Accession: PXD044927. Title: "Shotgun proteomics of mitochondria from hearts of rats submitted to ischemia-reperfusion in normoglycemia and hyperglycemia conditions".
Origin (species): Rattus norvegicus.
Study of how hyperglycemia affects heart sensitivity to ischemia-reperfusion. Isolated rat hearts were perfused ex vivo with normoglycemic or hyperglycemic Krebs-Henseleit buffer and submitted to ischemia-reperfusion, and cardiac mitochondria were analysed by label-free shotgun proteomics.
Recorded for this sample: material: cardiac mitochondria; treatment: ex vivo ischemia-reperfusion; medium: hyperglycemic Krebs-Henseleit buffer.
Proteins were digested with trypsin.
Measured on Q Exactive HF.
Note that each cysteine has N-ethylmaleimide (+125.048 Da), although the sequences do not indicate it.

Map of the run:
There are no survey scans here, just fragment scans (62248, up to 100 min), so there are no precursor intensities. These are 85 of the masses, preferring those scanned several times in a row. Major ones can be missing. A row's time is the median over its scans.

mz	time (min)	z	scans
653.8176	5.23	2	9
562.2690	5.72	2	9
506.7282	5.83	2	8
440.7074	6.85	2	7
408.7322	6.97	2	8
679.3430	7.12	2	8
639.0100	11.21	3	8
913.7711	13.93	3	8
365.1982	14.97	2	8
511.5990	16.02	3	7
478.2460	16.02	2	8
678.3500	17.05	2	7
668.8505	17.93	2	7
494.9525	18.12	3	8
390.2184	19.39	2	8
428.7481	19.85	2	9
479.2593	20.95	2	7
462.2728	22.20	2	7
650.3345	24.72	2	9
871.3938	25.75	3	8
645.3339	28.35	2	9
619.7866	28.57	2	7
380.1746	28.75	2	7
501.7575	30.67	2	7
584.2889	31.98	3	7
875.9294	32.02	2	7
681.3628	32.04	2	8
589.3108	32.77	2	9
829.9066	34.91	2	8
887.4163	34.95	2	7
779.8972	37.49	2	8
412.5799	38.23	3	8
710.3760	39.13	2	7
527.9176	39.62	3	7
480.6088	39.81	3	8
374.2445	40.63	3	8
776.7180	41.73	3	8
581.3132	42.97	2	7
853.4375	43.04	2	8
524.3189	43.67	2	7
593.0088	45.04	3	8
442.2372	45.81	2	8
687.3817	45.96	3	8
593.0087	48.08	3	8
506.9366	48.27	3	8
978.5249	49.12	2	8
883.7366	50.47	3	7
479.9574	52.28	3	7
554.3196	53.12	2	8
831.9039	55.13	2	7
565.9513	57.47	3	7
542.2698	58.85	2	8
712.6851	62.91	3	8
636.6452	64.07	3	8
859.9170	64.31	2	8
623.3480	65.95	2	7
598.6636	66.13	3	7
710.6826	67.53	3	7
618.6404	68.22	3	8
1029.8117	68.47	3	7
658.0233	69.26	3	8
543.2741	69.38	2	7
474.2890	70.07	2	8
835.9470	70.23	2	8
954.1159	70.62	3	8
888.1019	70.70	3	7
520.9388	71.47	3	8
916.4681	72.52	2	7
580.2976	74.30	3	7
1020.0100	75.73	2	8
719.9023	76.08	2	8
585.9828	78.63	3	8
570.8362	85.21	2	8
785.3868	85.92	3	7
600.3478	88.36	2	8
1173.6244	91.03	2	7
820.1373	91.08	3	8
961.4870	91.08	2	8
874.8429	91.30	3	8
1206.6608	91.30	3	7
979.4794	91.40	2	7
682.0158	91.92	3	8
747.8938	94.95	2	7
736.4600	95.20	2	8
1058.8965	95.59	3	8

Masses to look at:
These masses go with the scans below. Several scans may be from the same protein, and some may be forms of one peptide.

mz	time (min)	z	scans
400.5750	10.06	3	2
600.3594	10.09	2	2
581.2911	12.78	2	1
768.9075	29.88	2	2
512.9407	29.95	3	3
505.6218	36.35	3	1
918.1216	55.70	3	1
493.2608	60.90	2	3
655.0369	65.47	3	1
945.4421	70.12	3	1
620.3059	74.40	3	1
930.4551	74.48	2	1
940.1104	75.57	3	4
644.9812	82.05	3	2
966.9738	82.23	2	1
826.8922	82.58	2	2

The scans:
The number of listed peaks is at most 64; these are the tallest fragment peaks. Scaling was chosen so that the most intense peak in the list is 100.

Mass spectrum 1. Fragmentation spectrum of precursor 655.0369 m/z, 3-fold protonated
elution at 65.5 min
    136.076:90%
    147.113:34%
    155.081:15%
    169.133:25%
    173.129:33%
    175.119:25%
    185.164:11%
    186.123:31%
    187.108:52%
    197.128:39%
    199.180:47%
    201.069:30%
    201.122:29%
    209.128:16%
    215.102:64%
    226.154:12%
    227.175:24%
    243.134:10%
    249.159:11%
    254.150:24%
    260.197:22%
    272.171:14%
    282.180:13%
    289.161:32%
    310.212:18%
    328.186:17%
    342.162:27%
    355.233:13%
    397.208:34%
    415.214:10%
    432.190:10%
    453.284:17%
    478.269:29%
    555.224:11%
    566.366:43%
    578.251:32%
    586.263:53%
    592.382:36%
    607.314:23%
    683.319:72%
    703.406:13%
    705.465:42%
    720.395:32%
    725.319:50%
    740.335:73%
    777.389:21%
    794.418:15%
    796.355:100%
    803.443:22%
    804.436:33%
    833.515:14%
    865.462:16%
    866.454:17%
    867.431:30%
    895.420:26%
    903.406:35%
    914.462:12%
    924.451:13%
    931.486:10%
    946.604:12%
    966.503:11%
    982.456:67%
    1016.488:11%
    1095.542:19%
Sequence: LLQPPKGVLLYGPPGCGK at M+1 - 99%
Source protein: Outer mitochondrial transmembrane helix translocase (Atad1, Q505J9)
Peaks accounted for: 147.113 is y1, 432.190 is y3, 586.263 is y5, 683.319 is y6, 342.162 is y6(2+), 740.335 is y7, 903.406 is y8, 1016.488 is y9, 804.436 is y15(2+), 227.175 is b2, 355.233 is b3, 833.515 is b8, 946.604 is b9, 186.123 is y2-H2O, 187.108 is y2-NH3, 199.180 is a2, 592.382 is PPKGVL internal, 136.076 is immonium Y

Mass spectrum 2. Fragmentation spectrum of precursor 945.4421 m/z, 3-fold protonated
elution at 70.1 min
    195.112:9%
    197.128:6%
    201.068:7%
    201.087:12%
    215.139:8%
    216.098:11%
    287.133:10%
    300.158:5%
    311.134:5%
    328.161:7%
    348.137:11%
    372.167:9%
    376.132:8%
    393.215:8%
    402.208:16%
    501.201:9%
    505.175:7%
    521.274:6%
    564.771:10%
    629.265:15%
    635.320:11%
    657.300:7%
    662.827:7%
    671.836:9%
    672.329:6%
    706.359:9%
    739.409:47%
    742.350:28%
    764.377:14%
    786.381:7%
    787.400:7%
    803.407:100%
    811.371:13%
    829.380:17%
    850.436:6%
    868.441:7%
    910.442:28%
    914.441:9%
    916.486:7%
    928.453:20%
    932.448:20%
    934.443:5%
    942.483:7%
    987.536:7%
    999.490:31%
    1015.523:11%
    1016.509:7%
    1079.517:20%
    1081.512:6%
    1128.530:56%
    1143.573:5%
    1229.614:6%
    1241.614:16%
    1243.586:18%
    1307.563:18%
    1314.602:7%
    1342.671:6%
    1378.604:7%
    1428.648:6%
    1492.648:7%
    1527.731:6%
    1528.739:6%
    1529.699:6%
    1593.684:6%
Sequence: AYHEQLSVAEITNACFEPANQM[Oxidation]VK - 99%
Source protein: Tubulin alpha-4A chain (Tuba4a, Q5XIF6) (or a close relative)
Peaks accounted for: 393.215 is y3, 521.274 is y4, 635.320 is y5, 706.359 is y6, 803.407 is y7, 402.208 is y7(2+), 932.448 is y8, 1079.517 is y9, 1307.563 is y10, 1378.604 is y11, 1492.648 is y12, 1593.684 is y13, 372.167 is b3, 501.201 is b4, 629.265 is b5, 742.350 is b6, 829.380 is b7, 928.453 is b8, 999.490 is b9, 1128.530 is b10, 564.771 is b10(2+), 1241.614 is b11, 1342.671 is b12, 671.836 is b12(2+), 1527.731 is b14, 764.377 is b14(2+), 739.409 is y7-CH4SO, 786.381 is y7-NH3, 914.441 is y8-H2O, 1015.523 is y9-CH4SO, 1428.648 is y12-CH4SO, 1529.699 is y13-CH4SO, 811.371 is b7-H2O, 910.442 is b8-H2O, 662.827 is b12-H2O(2+), 197.128 is IT-H2O internal, 201.087 is AE internal, 215.139 is IT internal, 216.098 is TN internal, 287.133 is TNA internal, 300.158 is VAE internal, 348.137 is CF-CO internal, 376.132 is CF internal, 505.175 is CFE internal, 657.300 is PANQM[Oxidation]V internal, 1528.739 is b14 M+1

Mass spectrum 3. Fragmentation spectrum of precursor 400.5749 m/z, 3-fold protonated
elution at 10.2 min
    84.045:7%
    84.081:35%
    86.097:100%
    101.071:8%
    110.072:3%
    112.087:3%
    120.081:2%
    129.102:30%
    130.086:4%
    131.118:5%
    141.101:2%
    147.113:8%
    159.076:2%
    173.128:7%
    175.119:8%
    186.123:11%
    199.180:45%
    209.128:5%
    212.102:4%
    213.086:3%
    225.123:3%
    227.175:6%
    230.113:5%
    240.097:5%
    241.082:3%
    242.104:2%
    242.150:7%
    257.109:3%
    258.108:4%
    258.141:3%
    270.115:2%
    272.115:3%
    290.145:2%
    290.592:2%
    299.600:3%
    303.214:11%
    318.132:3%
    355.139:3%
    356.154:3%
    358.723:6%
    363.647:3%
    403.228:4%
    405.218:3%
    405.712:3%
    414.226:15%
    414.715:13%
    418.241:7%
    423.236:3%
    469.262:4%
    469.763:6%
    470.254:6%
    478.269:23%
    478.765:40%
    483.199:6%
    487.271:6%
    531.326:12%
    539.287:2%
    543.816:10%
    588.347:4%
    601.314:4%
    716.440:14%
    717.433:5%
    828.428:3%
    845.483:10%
Sequence: LIQEGKLDRK - 99%
Source protein: NADH dehydrogenase [ubiquinone] 1 beta subcomplex subunit 4 (Ndufb4l4, F1M7T1)
Peaks accounted for: 147.113 is y1, 303.214 is y2, 418.241 is y3, 531.326 is y4, 716.440 is y6, 358.723 is y6(2+), 845.483 is y7, 487.271 is y8(2+), 543.816 is y9(2+), 227.175 is b2, 129.102 is y1-H2O, 130.086 is y1-NH3, 478.269 is y8-H2O(2+), 478.765 is y8-NH3(2+), 199.180 is a2, 186.123 is GK internal, 230.113 is QE-CO internal, 240.097 is QE-H2O internal, 242.150 is IQ internal, 258.108 is QE internal, 84.045 is immonium E-H2O, 84.081 is immonium K-NH3, 86.097 is immonium L/I, 101.071 is immonium Q, 112.087 is immonium R-NH3

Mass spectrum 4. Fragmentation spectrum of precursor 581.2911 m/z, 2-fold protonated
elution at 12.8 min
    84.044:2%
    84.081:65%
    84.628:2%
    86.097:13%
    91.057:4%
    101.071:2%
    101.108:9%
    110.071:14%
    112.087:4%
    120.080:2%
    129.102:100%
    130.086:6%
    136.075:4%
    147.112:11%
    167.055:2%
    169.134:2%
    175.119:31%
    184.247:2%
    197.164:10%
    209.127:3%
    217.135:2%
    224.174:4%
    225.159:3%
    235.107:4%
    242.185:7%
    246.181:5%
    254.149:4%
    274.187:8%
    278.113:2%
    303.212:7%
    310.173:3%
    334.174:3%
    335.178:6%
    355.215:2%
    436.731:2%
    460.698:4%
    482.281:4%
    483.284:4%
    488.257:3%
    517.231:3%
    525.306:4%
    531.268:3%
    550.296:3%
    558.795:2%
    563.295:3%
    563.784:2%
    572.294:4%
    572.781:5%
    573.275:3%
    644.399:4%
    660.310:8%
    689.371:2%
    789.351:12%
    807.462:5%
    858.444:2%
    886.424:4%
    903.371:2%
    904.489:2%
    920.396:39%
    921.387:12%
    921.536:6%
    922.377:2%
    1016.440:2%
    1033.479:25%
Sequence: KLMEECKR - 99%
Source protein: Vesicle-associated membrane protein-associated protein A (Vapa, Q9Z270)
Peaks accounted for: 175.119 is y1, 303.212 is y2, 531.268 is y3, 660.310 is y4, 789.351 is y5, 920.396 is y6, 460.698 is y6(2+), 1033.479 is y7, 242.185 is b2, 903.371 is y6-NH3, 1016.440 is y7-NH3, 224.174 is b2-H2O, 225.159 is b2-NH3, 355.215 is b3-H2O, 101.108 is a1, 572.781 is precursor-NH3(2+), 84.044 is immonium E-H2O, 84.081 is immonium K-NH3, 86.097 is immonium L/I, 112.087 is immonium R-NH3

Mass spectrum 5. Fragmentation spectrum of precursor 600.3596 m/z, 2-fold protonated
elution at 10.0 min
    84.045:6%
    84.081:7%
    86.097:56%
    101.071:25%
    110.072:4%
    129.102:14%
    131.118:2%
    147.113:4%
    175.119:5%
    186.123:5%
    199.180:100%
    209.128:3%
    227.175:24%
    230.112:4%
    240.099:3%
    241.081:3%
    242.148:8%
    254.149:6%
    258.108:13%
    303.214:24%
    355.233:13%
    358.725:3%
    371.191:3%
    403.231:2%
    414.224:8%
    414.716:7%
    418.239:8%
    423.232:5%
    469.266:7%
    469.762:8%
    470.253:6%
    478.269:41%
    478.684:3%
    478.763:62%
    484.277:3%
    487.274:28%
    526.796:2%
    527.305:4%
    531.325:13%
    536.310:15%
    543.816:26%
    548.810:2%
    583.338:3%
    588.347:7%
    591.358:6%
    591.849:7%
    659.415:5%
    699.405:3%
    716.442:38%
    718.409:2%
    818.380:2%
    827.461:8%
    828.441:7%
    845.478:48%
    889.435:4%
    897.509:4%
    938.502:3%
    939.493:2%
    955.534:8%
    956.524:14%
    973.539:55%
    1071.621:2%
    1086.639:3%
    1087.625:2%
Same neutral mass as scan 3, at another charge and at about the same time. The peaks in common include that scan's y2, y3, y4, y6, y6(2+), y7, y8(2+) and y9(2+).
Sequence: LIQEGKLDRK - 99%
Source protein: NADH dehydrogenase [ubiquinone] 1 beta subcomplex subunit 4 (Ndufb4l4, F1M7T1)
Peaks accounted for: 147.113 is y1, 303.214 is y2, 418.239 is y3, 531.325 is y4, 659.415 is y5, 716.442 is y6, 358.725 is y6(2+), 845.478 is y7, 973.539 is y8, 487.274 is y8(2+), 543.816 is y9(2+), 227.175 is b2, 355.233 is b3, 484.277 is b4, 897.509 is b8, 527.305 is b9(2+), 129.102 is y1-H2O, 699.405 is y6-NH3, 955.534 is y8-H2O, 956.524 is y8-NH3, 478.269 is y8-H2O(2+), 478.763 is y8-NH3(2+), 199.180 is a2, 591.358 is precursor-H2O(2+), 591.849 is precursor-NH3(2+), 186.123 is GK internal, 230.112 is QE-CO internal, 240.099 is QE-H2O internal, 242.148 is IQ internal, 258.108 is QE internal, 371.191 is IQE internal, 84.045 is immonium E-H2O, 84.081 is immonium K-NH3, 86.097 is immonium L/I, 101.071 is immonium Q

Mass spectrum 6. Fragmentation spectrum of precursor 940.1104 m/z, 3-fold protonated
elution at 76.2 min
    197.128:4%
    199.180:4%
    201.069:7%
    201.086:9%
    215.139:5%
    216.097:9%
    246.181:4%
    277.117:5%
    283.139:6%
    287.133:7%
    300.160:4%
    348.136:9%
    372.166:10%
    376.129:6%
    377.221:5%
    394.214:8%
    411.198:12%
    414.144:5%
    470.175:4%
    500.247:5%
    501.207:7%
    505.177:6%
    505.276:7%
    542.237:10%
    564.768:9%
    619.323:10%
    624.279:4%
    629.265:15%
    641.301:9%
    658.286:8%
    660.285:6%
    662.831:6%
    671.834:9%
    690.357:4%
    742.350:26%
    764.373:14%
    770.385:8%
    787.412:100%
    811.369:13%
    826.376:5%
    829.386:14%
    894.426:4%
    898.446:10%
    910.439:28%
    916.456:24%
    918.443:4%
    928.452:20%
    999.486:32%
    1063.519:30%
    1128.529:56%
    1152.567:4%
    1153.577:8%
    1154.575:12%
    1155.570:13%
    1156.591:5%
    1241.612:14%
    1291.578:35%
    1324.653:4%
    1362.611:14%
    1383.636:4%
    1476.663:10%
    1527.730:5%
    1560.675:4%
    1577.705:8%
Against scan 2, the neutral mass is about 16.00 Da lighter. Recurring here: that scan's b8, b9, b10, b10(2+), b11, b12(2+), b14 and b14(2+). Moved by the same mass: scan 2's y3 to 377.221, y4 to 505.276, y5 to 619.323, y6 to 690.357, y7 to 787.412.
Sequence: AYHEQLSVAEITNACFEPANQMVK - 99%
Source protein: Tubulin alpha-4A chain (Tuba4a, Q5XIF6) (or a close relative)
Peaks accounted for: 246.181 is y2, 377.221 is y3, 505.276 is y4, 619.323 is y5, 690.357 is y6, 787.412 is y7, 394.214 is y7(2+), 916.456 is y8, 1063.519 is y9, 1291.578 is y10, 1362.611 is y11, 1476.663 is y12, 1577.705 is y13, 372.166 is b3, 501.207 is b4, 629.265 is b5, 742.350 is b6, 829.386 is b7, 928.452 is b8, 999.486 is b9, 500.247 is b9(2+), 1128.529 is b10, 564.768 is b10(2+), 1241.612 is b11, 671.834 is b12(2+), 1527.730 is b14, 764.373 is b14(2+), 770.385 is y7-NH3, 898.446 is y8-H2O, 1560.675 is y13-NH3, 811.369 is b7-H2O, 1324.653 is b12-H2O, 662.831 is b12-H2O(2+), 197.128 is IT-H2O internal, 201.086 is AE internal, 215.139 is IT internal, 216.097 is TN internal, 277.117 is FE internal, 283.139 is PAN internal, 287.133 is TNA internal, 348.136 is CF-CO internal, 376.129 is CF internal, 411.198 is PANQ internal, 414.144 is NAC internal, 505.177 is CFE internal, 542.237 is PANQM internal

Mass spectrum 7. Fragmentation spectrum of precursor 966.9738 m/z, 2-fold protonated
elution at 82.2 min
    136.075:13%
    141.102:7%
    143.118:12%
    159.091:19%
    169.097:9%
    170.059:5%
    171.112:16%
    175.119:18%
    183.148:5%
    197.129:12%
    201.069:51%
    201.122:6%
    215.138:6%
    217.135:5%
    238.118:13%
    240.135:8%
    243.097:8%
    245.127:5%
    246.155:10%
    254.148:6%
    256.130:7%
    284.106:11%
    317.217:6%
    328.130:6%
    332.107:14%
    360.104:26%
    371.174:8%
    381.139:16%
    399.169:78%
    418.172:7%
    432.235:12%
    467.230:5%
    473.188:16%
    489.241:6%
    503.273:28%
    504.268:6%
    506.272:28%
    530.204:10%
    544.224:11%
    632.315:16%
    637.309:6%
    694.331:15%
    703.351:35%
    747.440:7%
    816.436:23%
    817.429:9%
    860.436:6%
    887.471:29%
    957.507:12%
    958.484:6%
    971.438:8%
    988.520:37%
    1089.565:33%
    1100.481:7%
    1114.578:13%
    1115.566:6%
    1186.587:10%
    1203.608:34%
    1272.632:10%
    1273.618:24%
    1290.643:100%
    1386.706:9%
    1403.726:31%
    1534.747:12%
Sequence: AVCMLSNTTAIAEAWAR - 99%
Source protein: Tubulin alpha-4A chain (Tuba4a, Q5XIF6) (or a close relative)
Peaks accounted for: 175.119 is y1, 246.155 is y2, 432.235 is y3, 503.273 is y4, 632.315 is y5, 703.351 is y6, 816.436 is y7, 887.471 is y8, 988.520 is y9, 1089.565 is y10, 1203.608 is y11, 1290.643 is y12, 1403.726 is y13, 171.112 is b2, 399.169 is b3, 530.204 is b4, 1186.587 is y11-NH3, 1272.632 is y12-H2O, 1273.618 is y12-NH3, 637.309 is y12-NH3(2+), 1386.706 is y13-NH3, 1100.481 is b10-NH3, 143.118 is a2, 371.174 is a3, 201.122 is LS internal, 328.130 is VC internal, 332.107 is CM-CO internal, 360.104 is CM internal, 473.188 is CML internal, 159.091 is immonium W

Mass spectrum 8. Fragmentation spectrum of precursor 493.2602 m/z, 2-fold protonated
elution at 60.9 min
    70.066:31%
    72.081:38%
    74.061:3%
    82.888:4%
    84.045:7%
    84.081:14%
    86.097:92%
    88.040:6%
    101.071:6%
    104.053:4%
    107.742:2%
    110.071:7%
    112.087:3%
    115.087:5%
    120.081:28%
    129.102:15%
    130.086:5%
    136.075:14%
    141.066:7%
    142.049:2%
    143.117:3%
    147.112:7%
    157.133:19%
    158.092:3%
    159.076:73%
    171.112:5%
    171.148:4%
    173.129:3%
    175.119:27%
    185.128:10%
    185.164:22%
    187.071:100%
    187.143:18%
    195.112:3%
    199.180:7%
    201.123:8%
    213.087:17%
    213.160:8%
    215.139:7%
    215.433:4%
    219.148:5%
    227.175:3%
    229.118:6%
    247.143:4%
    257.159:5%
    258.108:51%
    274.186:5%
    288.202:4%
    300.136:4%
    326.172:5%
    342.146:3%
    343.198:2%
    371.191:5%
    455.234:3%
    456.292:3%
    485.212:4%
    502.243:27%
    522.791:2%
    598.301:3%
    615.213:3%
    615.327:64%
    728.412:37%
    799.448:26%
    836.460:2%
Sequence: DAALLCVR - 99%
Source protein: Outer mitochondrial transmembrane helix translocase (Atad1, Q505J9)
Peaks accounted for: 175.119 is y1, 274.186 is y2, 502.243 is y3, 615.327 is y4, 728.412 is y5, 799.448 is y6, 187.071 is b2, 258.108 is b3, 371.191 is b4, 158.092 is y1-NH3, 257.159 is y2-NH3, 485.212 is y3-NH3, 598.301 is y4-NH3, 88.040 is a1, 159.076 is a2, 343.198 is a4, 157.133 is AL-CO internal, 185.128 is AL internal, 199.180 is LL-CO internal, 227.175 is LL internal, 342.146 is LC internal, 455.234 is LLC internal, 72.081 is immonium V, 86.097 is immonium L/I, 112.087 is immonium R-NH3

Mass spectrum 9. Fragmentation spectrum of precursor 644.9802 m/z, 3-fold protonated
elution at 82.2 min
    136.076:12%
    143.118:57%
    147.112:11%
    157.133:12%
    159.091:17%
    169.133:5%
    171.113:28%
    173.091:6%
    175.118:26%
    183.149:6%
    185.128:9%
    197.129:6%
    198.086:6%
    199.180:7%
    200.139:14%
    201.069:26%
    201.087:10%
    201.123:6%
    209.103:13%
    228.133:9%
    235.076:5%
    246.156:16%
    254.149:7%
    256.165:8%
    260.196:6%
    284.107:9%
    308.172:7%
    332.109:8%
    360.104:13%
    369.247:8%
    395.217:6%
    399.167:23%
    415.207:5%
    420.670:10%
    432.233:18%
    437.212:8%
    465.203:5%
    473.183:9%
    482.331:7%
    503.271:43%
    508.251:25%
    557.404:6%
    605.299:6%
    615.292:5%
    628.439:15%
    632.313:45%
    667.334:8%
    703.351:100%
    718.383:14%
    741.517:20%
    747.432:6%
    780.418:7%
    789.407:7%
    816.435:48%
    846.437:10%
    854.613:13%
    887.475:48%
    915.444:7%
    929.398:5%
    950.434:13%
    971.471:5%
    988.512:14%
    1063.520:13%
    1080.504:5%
The same neutral mass as scan 7, at another charge and at about the same time. The peaks in common include scan 7's y2, y3, y4, y5, y6, y7, y8 and y9.
Sequence: AVCMLSNTTAIAEAWAR - 99%
Source protein: Tubulin alpha-4A chain (Tuba4a, Q5XIF6) (or a close relative)
Peaks accounted for: 175.118 is y1, 246.156 is y2, 432.233 is y3, 503.271 is y4, 632.313 is y5, 703.351 is y6, 816.435 is y7, 887.475 is y8, 988.512 is y9, 171.113 is b2, 399.167 is b3, 415.207 is y3-NH3, 615.292 is y5-NH3, 143.118 is a2, 157.133 is AI-CO internal, 173.091 is TA internal, 185.128 is AI internal, 201.087 is AE internal, 201.123 is LS internal, 256.165 is AIA internal, 332.109 is CM-CO internal, 360.104 is CM internal, 159.091 is immonium W
Probable co-eluting peptide: AHVEAPIAGSM[Oxidation]ILAAILLK/3 at m/z 645.38, with 147.112 is y1, 209.103 is b2, 260.196 is y2, 308.172 is b3, 437.212 is b4, 508.251 is b5, 557.404 is y5, 605.299 is b6, 628.439 is y6, 718.383 is b7, 741.517 is y7

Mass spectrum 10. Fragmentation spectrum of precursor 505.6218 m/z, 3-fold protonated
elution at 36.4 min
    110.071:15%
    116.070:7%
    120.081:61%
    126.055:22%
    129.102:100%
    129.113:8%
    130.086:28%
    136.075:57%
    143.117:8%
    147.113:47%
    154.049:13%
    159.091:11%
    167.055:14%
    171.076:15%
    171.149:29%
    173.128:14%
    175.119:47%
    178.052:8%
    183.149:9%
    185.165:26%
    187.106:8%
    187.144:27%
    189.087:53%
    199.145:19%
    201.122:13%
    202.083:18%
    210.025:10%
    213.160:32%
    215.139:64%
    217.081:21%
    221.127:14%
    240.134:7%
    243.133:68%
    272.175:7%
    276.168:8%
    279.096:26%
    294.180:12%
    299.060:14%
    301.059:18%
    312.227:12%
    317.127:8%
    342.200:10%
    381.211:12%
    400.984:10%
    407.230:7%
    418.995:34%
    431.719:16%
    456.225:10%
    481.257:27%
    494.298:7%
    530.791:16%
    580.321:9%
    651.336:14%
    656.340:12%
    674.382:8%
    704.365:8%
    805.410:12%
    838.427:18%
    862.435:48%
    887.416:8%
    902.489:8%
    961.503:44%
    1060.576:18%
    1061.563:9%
Sequence: IEIVVVGTGNKTER - 99%
Source protein: NADH dehydrogenase [ubiquinone] 1 alpha subcomplex assembly factor 3 (Ndufaf3, O08776)
Peaks accounted for: 175.119 is y1, 704.365 is y6, 805.410 is y7, 862.435 is y8, 431.719 is y8(2+), 961.503 is y9, 481.257 is y9(2+), 1060.576 is y10, 530.791 is y10(2+), 580.321 is y11(2+), 243.133 is b2, 215.139 is a2, 312.227 is IVV internal, 342.200 is EIV internal, 129.113 is immonium R

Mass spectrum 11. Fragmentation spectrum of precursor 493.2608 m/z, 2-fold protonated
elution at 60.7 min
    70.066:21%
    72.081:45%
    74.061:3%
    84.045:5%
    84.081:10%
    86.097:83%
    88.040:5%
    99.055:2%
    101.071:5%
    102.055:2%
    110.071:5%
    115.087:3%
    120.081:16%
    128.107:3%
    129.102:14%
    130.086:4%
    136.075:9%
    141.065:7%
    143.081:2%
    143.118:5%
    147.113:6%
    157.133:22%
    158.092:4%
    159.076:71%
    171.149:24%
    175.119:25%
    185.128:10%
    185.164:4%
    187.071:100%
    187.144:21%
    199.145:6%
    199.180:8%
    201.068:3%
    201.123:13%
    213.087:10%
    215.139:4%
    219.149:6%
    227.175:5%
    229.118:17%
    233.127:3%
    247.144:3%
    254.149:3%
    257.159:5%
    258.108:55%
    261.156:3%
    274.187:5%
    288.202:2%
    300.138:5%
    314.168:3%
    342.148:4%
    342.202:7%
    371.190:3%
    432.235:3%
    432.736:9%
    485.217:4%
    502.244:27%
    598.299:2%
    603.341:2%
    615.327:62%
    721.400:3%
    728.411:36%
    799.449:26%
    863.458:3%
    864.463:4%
Same precursor as scan 8 and at about the same time. Shared peaks include scan 8's b3, b4, y1, y2, y3, y4, y5 and y6.
Sequence: DAALLCVR - 99%
Source protein: Outer mitochondrial transmembrane helix translocase (Atad1, Q505J9)
Peaks accounted for: 175.119 is y1, 274.187 is y2, 502.244 is y3, 615.327 is y4, 728.411 is y5, 799.449 is y6, 187.071 is b2, 258.108 is b3, 371.190 is b4, 158.092 is y1-NH3, 257.159 is y2-NH3, 485.217 is y3-NH3, 598.299 is y4-NH3, 88.040 is a1, 159.076 is a2, 115.087 is AA-CO internal, 143.081 is AA internal, 157.133 is AL-CO internal, 185.128 is AL internal, 199.180 is LL-CO internal, 227.175 is LL internal, 342.148 is LC internal, 72.081 is immonium V, 86.097 is immonium L/I

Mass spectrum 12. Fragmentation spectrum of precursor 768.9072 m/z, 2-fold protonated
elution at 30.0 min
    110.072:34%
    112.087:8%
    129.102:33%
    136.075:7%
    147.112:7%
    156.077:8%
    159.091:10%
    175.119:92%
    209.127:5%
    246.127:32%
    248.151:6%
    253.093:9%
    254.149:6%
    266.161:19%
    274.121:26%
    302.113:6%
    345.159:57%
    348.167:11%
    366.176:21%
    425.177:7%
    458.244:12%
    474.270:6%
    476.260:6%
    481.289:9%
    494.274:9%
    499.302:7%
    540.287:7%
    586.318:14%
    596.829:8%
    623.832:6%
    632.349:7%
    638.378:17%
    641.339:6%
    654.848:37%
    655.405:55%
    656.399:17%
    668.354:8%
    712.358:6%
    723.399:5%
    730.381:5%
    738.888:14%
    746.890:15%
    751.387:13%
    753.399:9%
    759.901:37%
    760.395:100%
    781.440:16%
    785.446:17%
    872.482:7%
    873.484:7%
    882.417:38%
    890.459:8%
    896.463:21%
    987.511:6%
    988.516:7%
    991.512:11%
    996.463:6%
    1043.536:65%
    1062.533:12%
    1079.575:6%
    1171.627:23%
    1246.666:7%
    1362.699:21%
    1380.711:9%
Sequence: LDHKFDLMYAKR - 99%
Source protein: Tubulin alpha-4A chain (Tuba4a, Q5XIF6) (or a close relative)
Peaks accounted for: 175.119 is y1, 668.354 is y5, 781.440 is y6, 896.463 is y7, 1043.536 is y8, 1171.627 is y9, 586.318 is y9(2+), 654.848 is y10(2+), 712.358 is y11(2+), 366.176 is b3, 494.274 is b4, 641.339 is b5, 1362.699 is b11, 348.167 is b3-H2O, 476.260 is b4-H2O, 759.901 is precursor-H2O(2+), 760.395 is precursor-NH3(2+), 253.093 is DH internal, 266.161 is HK internal, 110.072 is immonium H, 112.087 is immonium R-NH3, 136.075 is immonium Y
Probable co-eluting peptide: VPKDEQGSAADSEDSPTIEAVR/3 at m/z 767.70, with 474.270 is y4, 785.446 is y7, 872.482 is y8, 987.511 is y9

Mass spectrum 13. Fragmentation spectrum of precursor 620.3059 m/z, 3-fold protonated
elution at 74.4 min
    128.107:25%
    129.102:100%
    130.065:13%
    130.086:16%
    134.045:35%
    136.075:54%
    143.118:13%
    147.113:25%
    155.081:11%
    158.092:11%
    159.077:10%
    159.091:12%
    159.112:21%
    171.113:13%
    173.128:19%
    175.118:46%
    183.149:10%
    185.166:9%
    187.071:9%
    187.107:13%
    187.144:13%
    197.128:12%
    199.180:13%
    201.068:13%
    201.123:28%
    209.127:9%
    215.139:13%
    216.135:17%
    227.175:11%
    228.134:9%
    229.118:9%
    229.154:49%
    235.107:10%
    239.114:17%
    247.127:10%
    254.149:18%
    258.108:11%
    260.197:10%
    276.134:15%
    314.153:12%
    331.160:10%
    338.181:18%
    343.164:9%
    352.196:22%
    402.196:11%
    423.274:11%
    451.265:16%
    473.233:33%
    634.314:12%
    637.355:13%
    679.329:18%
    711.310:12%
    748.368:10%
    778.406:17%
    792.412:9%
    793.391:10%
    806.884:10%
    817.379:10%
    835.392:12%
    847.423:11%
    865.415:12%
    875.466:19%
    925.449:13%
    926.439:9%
Sequence: SKDAAFQSVLTHVCLD - 99%
Source protein: Outer mitochondrial transmembrane helix translocase (Atad1, Q505J9)
Peaks accounted for: 134.045 is y1, 247.127 is y2, 711.310 is y5, 925.449 is y7, 216.135 is b2, 331.160 is b3, 402.196 is b4, 473.233 is b5, 748.368 is b7, 835.392 is b8, 806.884 is b14(2+), 229.118 is y2-H2O, 817.379 is b8-H2O, 634.314 is b12-H2O(2+)

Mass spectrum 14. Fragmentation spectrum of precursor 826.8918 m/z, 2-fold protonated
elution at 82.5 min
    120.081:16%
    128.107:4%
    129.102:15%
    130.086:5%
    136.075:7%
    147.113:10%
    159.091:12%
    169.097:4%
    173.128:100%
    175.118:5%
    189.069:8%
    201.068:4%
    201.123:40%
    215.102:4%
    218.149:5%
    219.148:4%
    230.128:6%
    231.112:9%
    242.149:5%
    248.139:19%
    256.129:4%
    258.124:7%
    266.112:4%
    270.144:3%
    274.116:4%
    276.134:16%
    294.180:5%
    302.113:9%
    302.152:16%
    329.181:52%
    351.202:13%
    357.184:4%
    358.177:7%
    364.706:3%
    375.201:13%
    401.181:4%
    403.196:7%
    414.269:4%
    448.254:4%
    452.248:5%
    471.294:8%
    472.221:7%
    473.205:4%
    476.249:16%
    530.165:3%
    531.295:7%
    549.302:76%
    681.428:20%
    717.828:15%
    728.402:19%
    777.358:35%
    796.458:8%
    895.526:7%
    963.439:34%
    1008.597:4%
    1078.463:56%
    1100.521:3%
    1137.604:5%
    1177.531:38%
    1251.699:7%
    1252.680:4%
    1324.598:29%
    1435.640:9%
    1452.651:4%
Sequence: SIQFVDWCPTGFK - 99%
Source protein: Tubulin alpha-4A chain (Tuba4a, Q5XIF6) (or a close relative)
Peaks accounted for: 147.113 is y1, 294.180 is y2, 351.202 is y3, 452.248 is y4, 549.302 is y5, 777.358 is y6, 963.439 is y7, 1078.463 is y8, 1177.531 is y9, 1324.598 is y10, 1452.651 is y11, 201.123 is b2, 329.181 is b3, 476.249 is b4, 129.102 is y1-H2O, 130.086 is y1-NH3, 531.295 is y5-H2O, 1435.640 is y11-NH3, 717.828 is y11-H2O(2+), 173.128 is a2, 448.254 is a4, 215.102 is VD internal, 242.149 is IQ internal, 248.139 is QF-CO internal, 256.129 is PTG internal, 274.116 is DW-CO internal, 276.134 is QF internal, 302.113 is DW internal, 375.201 is QFV internal, 401.181 is VDW internal, 403.196 is PTGF internal, 530.165 is DWC internal, 120.081 is immonium F, 159.091 is immonium W
Probable co-eluting peptide: MGLVDQLVDPLGPGIK/2 at m/z 826.46, with 189.069 is b2, 302.152 is b3, 414.269 is y4, 471.294 is y5, 681.428 is y7, 796.458 is y8, 895.526 is y9, 1251.699 is y12

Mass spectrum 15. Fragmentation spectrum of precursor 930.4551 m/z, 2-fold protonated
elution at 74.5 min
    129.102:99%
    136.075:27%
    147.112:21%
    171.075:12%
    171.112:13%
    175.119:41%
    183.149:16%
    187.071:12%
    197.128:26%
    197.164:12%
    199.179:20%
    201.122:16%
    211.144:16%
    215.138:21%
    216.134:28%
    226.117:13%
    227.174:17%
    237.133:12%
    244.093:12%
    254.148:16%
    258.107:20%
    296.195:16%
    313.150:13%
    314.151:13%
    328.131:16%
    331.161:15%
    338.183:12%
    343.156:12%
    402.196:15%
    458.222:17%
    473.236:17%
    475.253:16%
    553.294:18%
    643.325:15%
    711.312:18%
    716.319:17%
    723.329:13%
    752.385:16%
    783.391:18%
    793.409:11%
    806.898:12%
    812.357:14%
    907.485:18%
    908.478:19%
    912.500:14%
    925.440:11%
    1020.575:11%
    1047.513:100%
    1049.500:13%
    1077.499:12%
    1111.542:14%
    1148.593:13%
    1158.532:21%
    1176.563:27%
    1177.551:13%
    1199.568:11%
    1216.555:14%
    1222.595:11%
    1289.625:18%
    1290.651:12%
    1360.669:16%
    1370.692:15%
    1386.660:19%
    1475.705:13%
Sequence: SKDAAFQSVLTHVCLD at M+1 - 99%
Source protein: Outer mitochondrial transmembrane helix translocase (Atad1, Q505J9)
Peaks accounted for: 711.312 is y5, 812.357 is y6, 925.440 is y7, 1111.542 is y9, 1386.660 is y11, 216.134 is b2, 331.161 is b3, 402.196 is b4, 473.236 is b5, 1148.593 is b11, 643.325 is b12(2+), 806.898 is b14(2+), 313.150 is b3-H2O

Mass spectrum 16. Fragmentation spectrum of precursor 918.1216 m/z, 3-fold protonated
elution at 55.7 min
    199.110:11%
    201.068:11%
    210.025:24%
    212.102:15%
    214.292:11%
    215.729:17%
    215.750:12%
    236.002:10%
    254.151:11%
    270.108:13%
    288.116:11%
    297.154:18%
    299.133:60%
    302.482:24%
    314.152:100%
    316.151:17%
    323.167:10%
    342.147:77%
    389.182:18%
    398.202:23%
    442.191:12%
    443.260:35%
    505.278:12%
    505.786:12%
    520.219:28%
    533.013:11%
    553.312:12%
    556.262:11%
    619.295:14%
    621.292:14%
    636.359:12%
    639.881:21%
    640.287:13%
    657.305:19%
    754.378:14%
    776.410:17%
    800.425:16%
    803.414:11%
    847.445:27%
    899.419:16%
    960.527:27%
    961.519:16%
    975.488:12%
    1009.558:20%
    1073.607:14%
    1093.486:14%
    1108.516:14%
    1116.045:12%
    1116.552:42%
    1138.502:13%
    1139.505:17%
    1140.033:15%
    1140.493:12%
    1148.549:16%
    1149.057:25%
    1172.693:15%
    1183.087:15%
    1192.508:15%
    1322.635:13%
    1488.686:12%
Sequence: unknown

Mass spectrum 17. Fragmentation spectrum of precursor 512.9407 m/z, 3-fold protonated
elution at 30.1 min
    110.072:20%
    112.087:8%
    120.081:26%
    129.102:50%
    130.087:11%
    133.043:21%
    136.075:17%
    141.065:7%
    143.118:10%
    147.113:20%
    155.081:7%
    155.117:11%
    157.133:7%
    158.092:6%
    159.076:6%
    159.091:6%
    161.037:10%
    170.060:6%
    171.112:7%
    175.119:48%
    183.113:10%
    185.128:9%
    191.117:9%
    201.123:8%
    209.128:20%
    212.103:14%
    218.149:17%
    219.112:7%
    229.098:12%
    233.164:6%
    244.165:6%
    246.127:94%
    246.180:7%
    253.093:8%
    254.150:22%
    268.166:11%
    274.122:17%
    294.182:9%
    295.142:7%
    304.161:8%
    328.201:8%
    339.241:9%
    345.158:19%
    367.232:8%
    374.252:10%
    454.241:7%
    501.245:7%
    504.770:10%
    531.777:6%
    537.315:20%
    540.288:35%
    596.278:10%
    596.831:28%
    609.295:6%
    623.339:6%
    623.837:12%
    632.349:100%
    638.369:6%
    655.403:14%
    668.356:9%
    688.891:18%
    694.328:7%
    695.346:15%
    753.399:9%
Sequence: LDHKFDLMYAKR - 90%
Source protein: Tubulin alpha-4A chain (Tuba4a, Q5XIF6) (or a close relative)
Peaks accounted for: 175.119 is y1, 374.252 is y3, 537.315 is y4, 668.356 is y5, 158.092 is y1-NH3, 623.339 is b5-H2O, 609.295 is b10-NH3(2+), 201.123 is a2, 110.072 is immonium H, 112.087 is immonium R-NH3, 120.081 is immonium F, 136.075 is immonium Y

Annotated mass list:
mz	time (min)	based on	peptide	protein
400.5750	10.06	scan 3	LIQEGKLDRK	Ndufb4l4
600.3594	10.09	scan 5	LIQEGKLDRK	Ndufb4l4
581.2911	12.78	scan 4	KLMEECKR	Vapa
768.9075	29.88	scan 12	LDHKFDLMYAKR	Tuba4a (or a close relative)
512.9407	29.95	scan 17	LDHKFDLMYAKR	Tuba4a (or a close relative)
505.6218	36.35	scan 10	IEIVVVGTGNKTER	Ndufaf3
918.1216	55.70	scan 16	unlabelled	-
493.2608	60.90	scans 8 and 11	DAALLCVR	Atad1
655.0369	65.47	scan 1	LLQPPKGVLLYGPPGCGK at M+1	Atad1
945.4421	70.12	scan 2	AYHEQLSVAEITNACFEPANQM[Oxidation]VK	Tuba4a (or a close relative)
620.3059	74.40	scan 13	SKDAAFQSVLTHVCLD	Atad1
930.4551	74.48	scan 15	SKDAAFQSVLTHVCLD at M+1	Atad1
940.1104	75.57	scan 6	AYHEQLSVAEITNACFEPANQMVK	Tuba4a (or a close relative)
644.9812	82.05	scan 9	AVCMLSNTTAIAEAWAR	Tuba4a (or a close relative)
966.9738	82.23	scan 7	AVCMLSNTTAIAEAWAR	Tuba4a (or a close relative)
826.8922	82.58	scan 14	SIQFVDWCPTGFK	Tuba4a (or a close relative)

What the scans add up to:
- Scans 1, 8, 11, 13 and 15: 3 peptides of Outer mitochondrial transmembrane helix translocase (Atad1, Q505J9). These scans cover residues 122-139, 305-312 and 346-361 of its 361 residues.
- Scans 2, 6, 7, 9, 12, 14 and 17: 4 peptides of Tubulin alpha-4A chain (Tuba4a, Q5XIF6). These scans cover residues 281-304, 340-352 and 374-402 of its 448 residues. Each could also come from a close relative.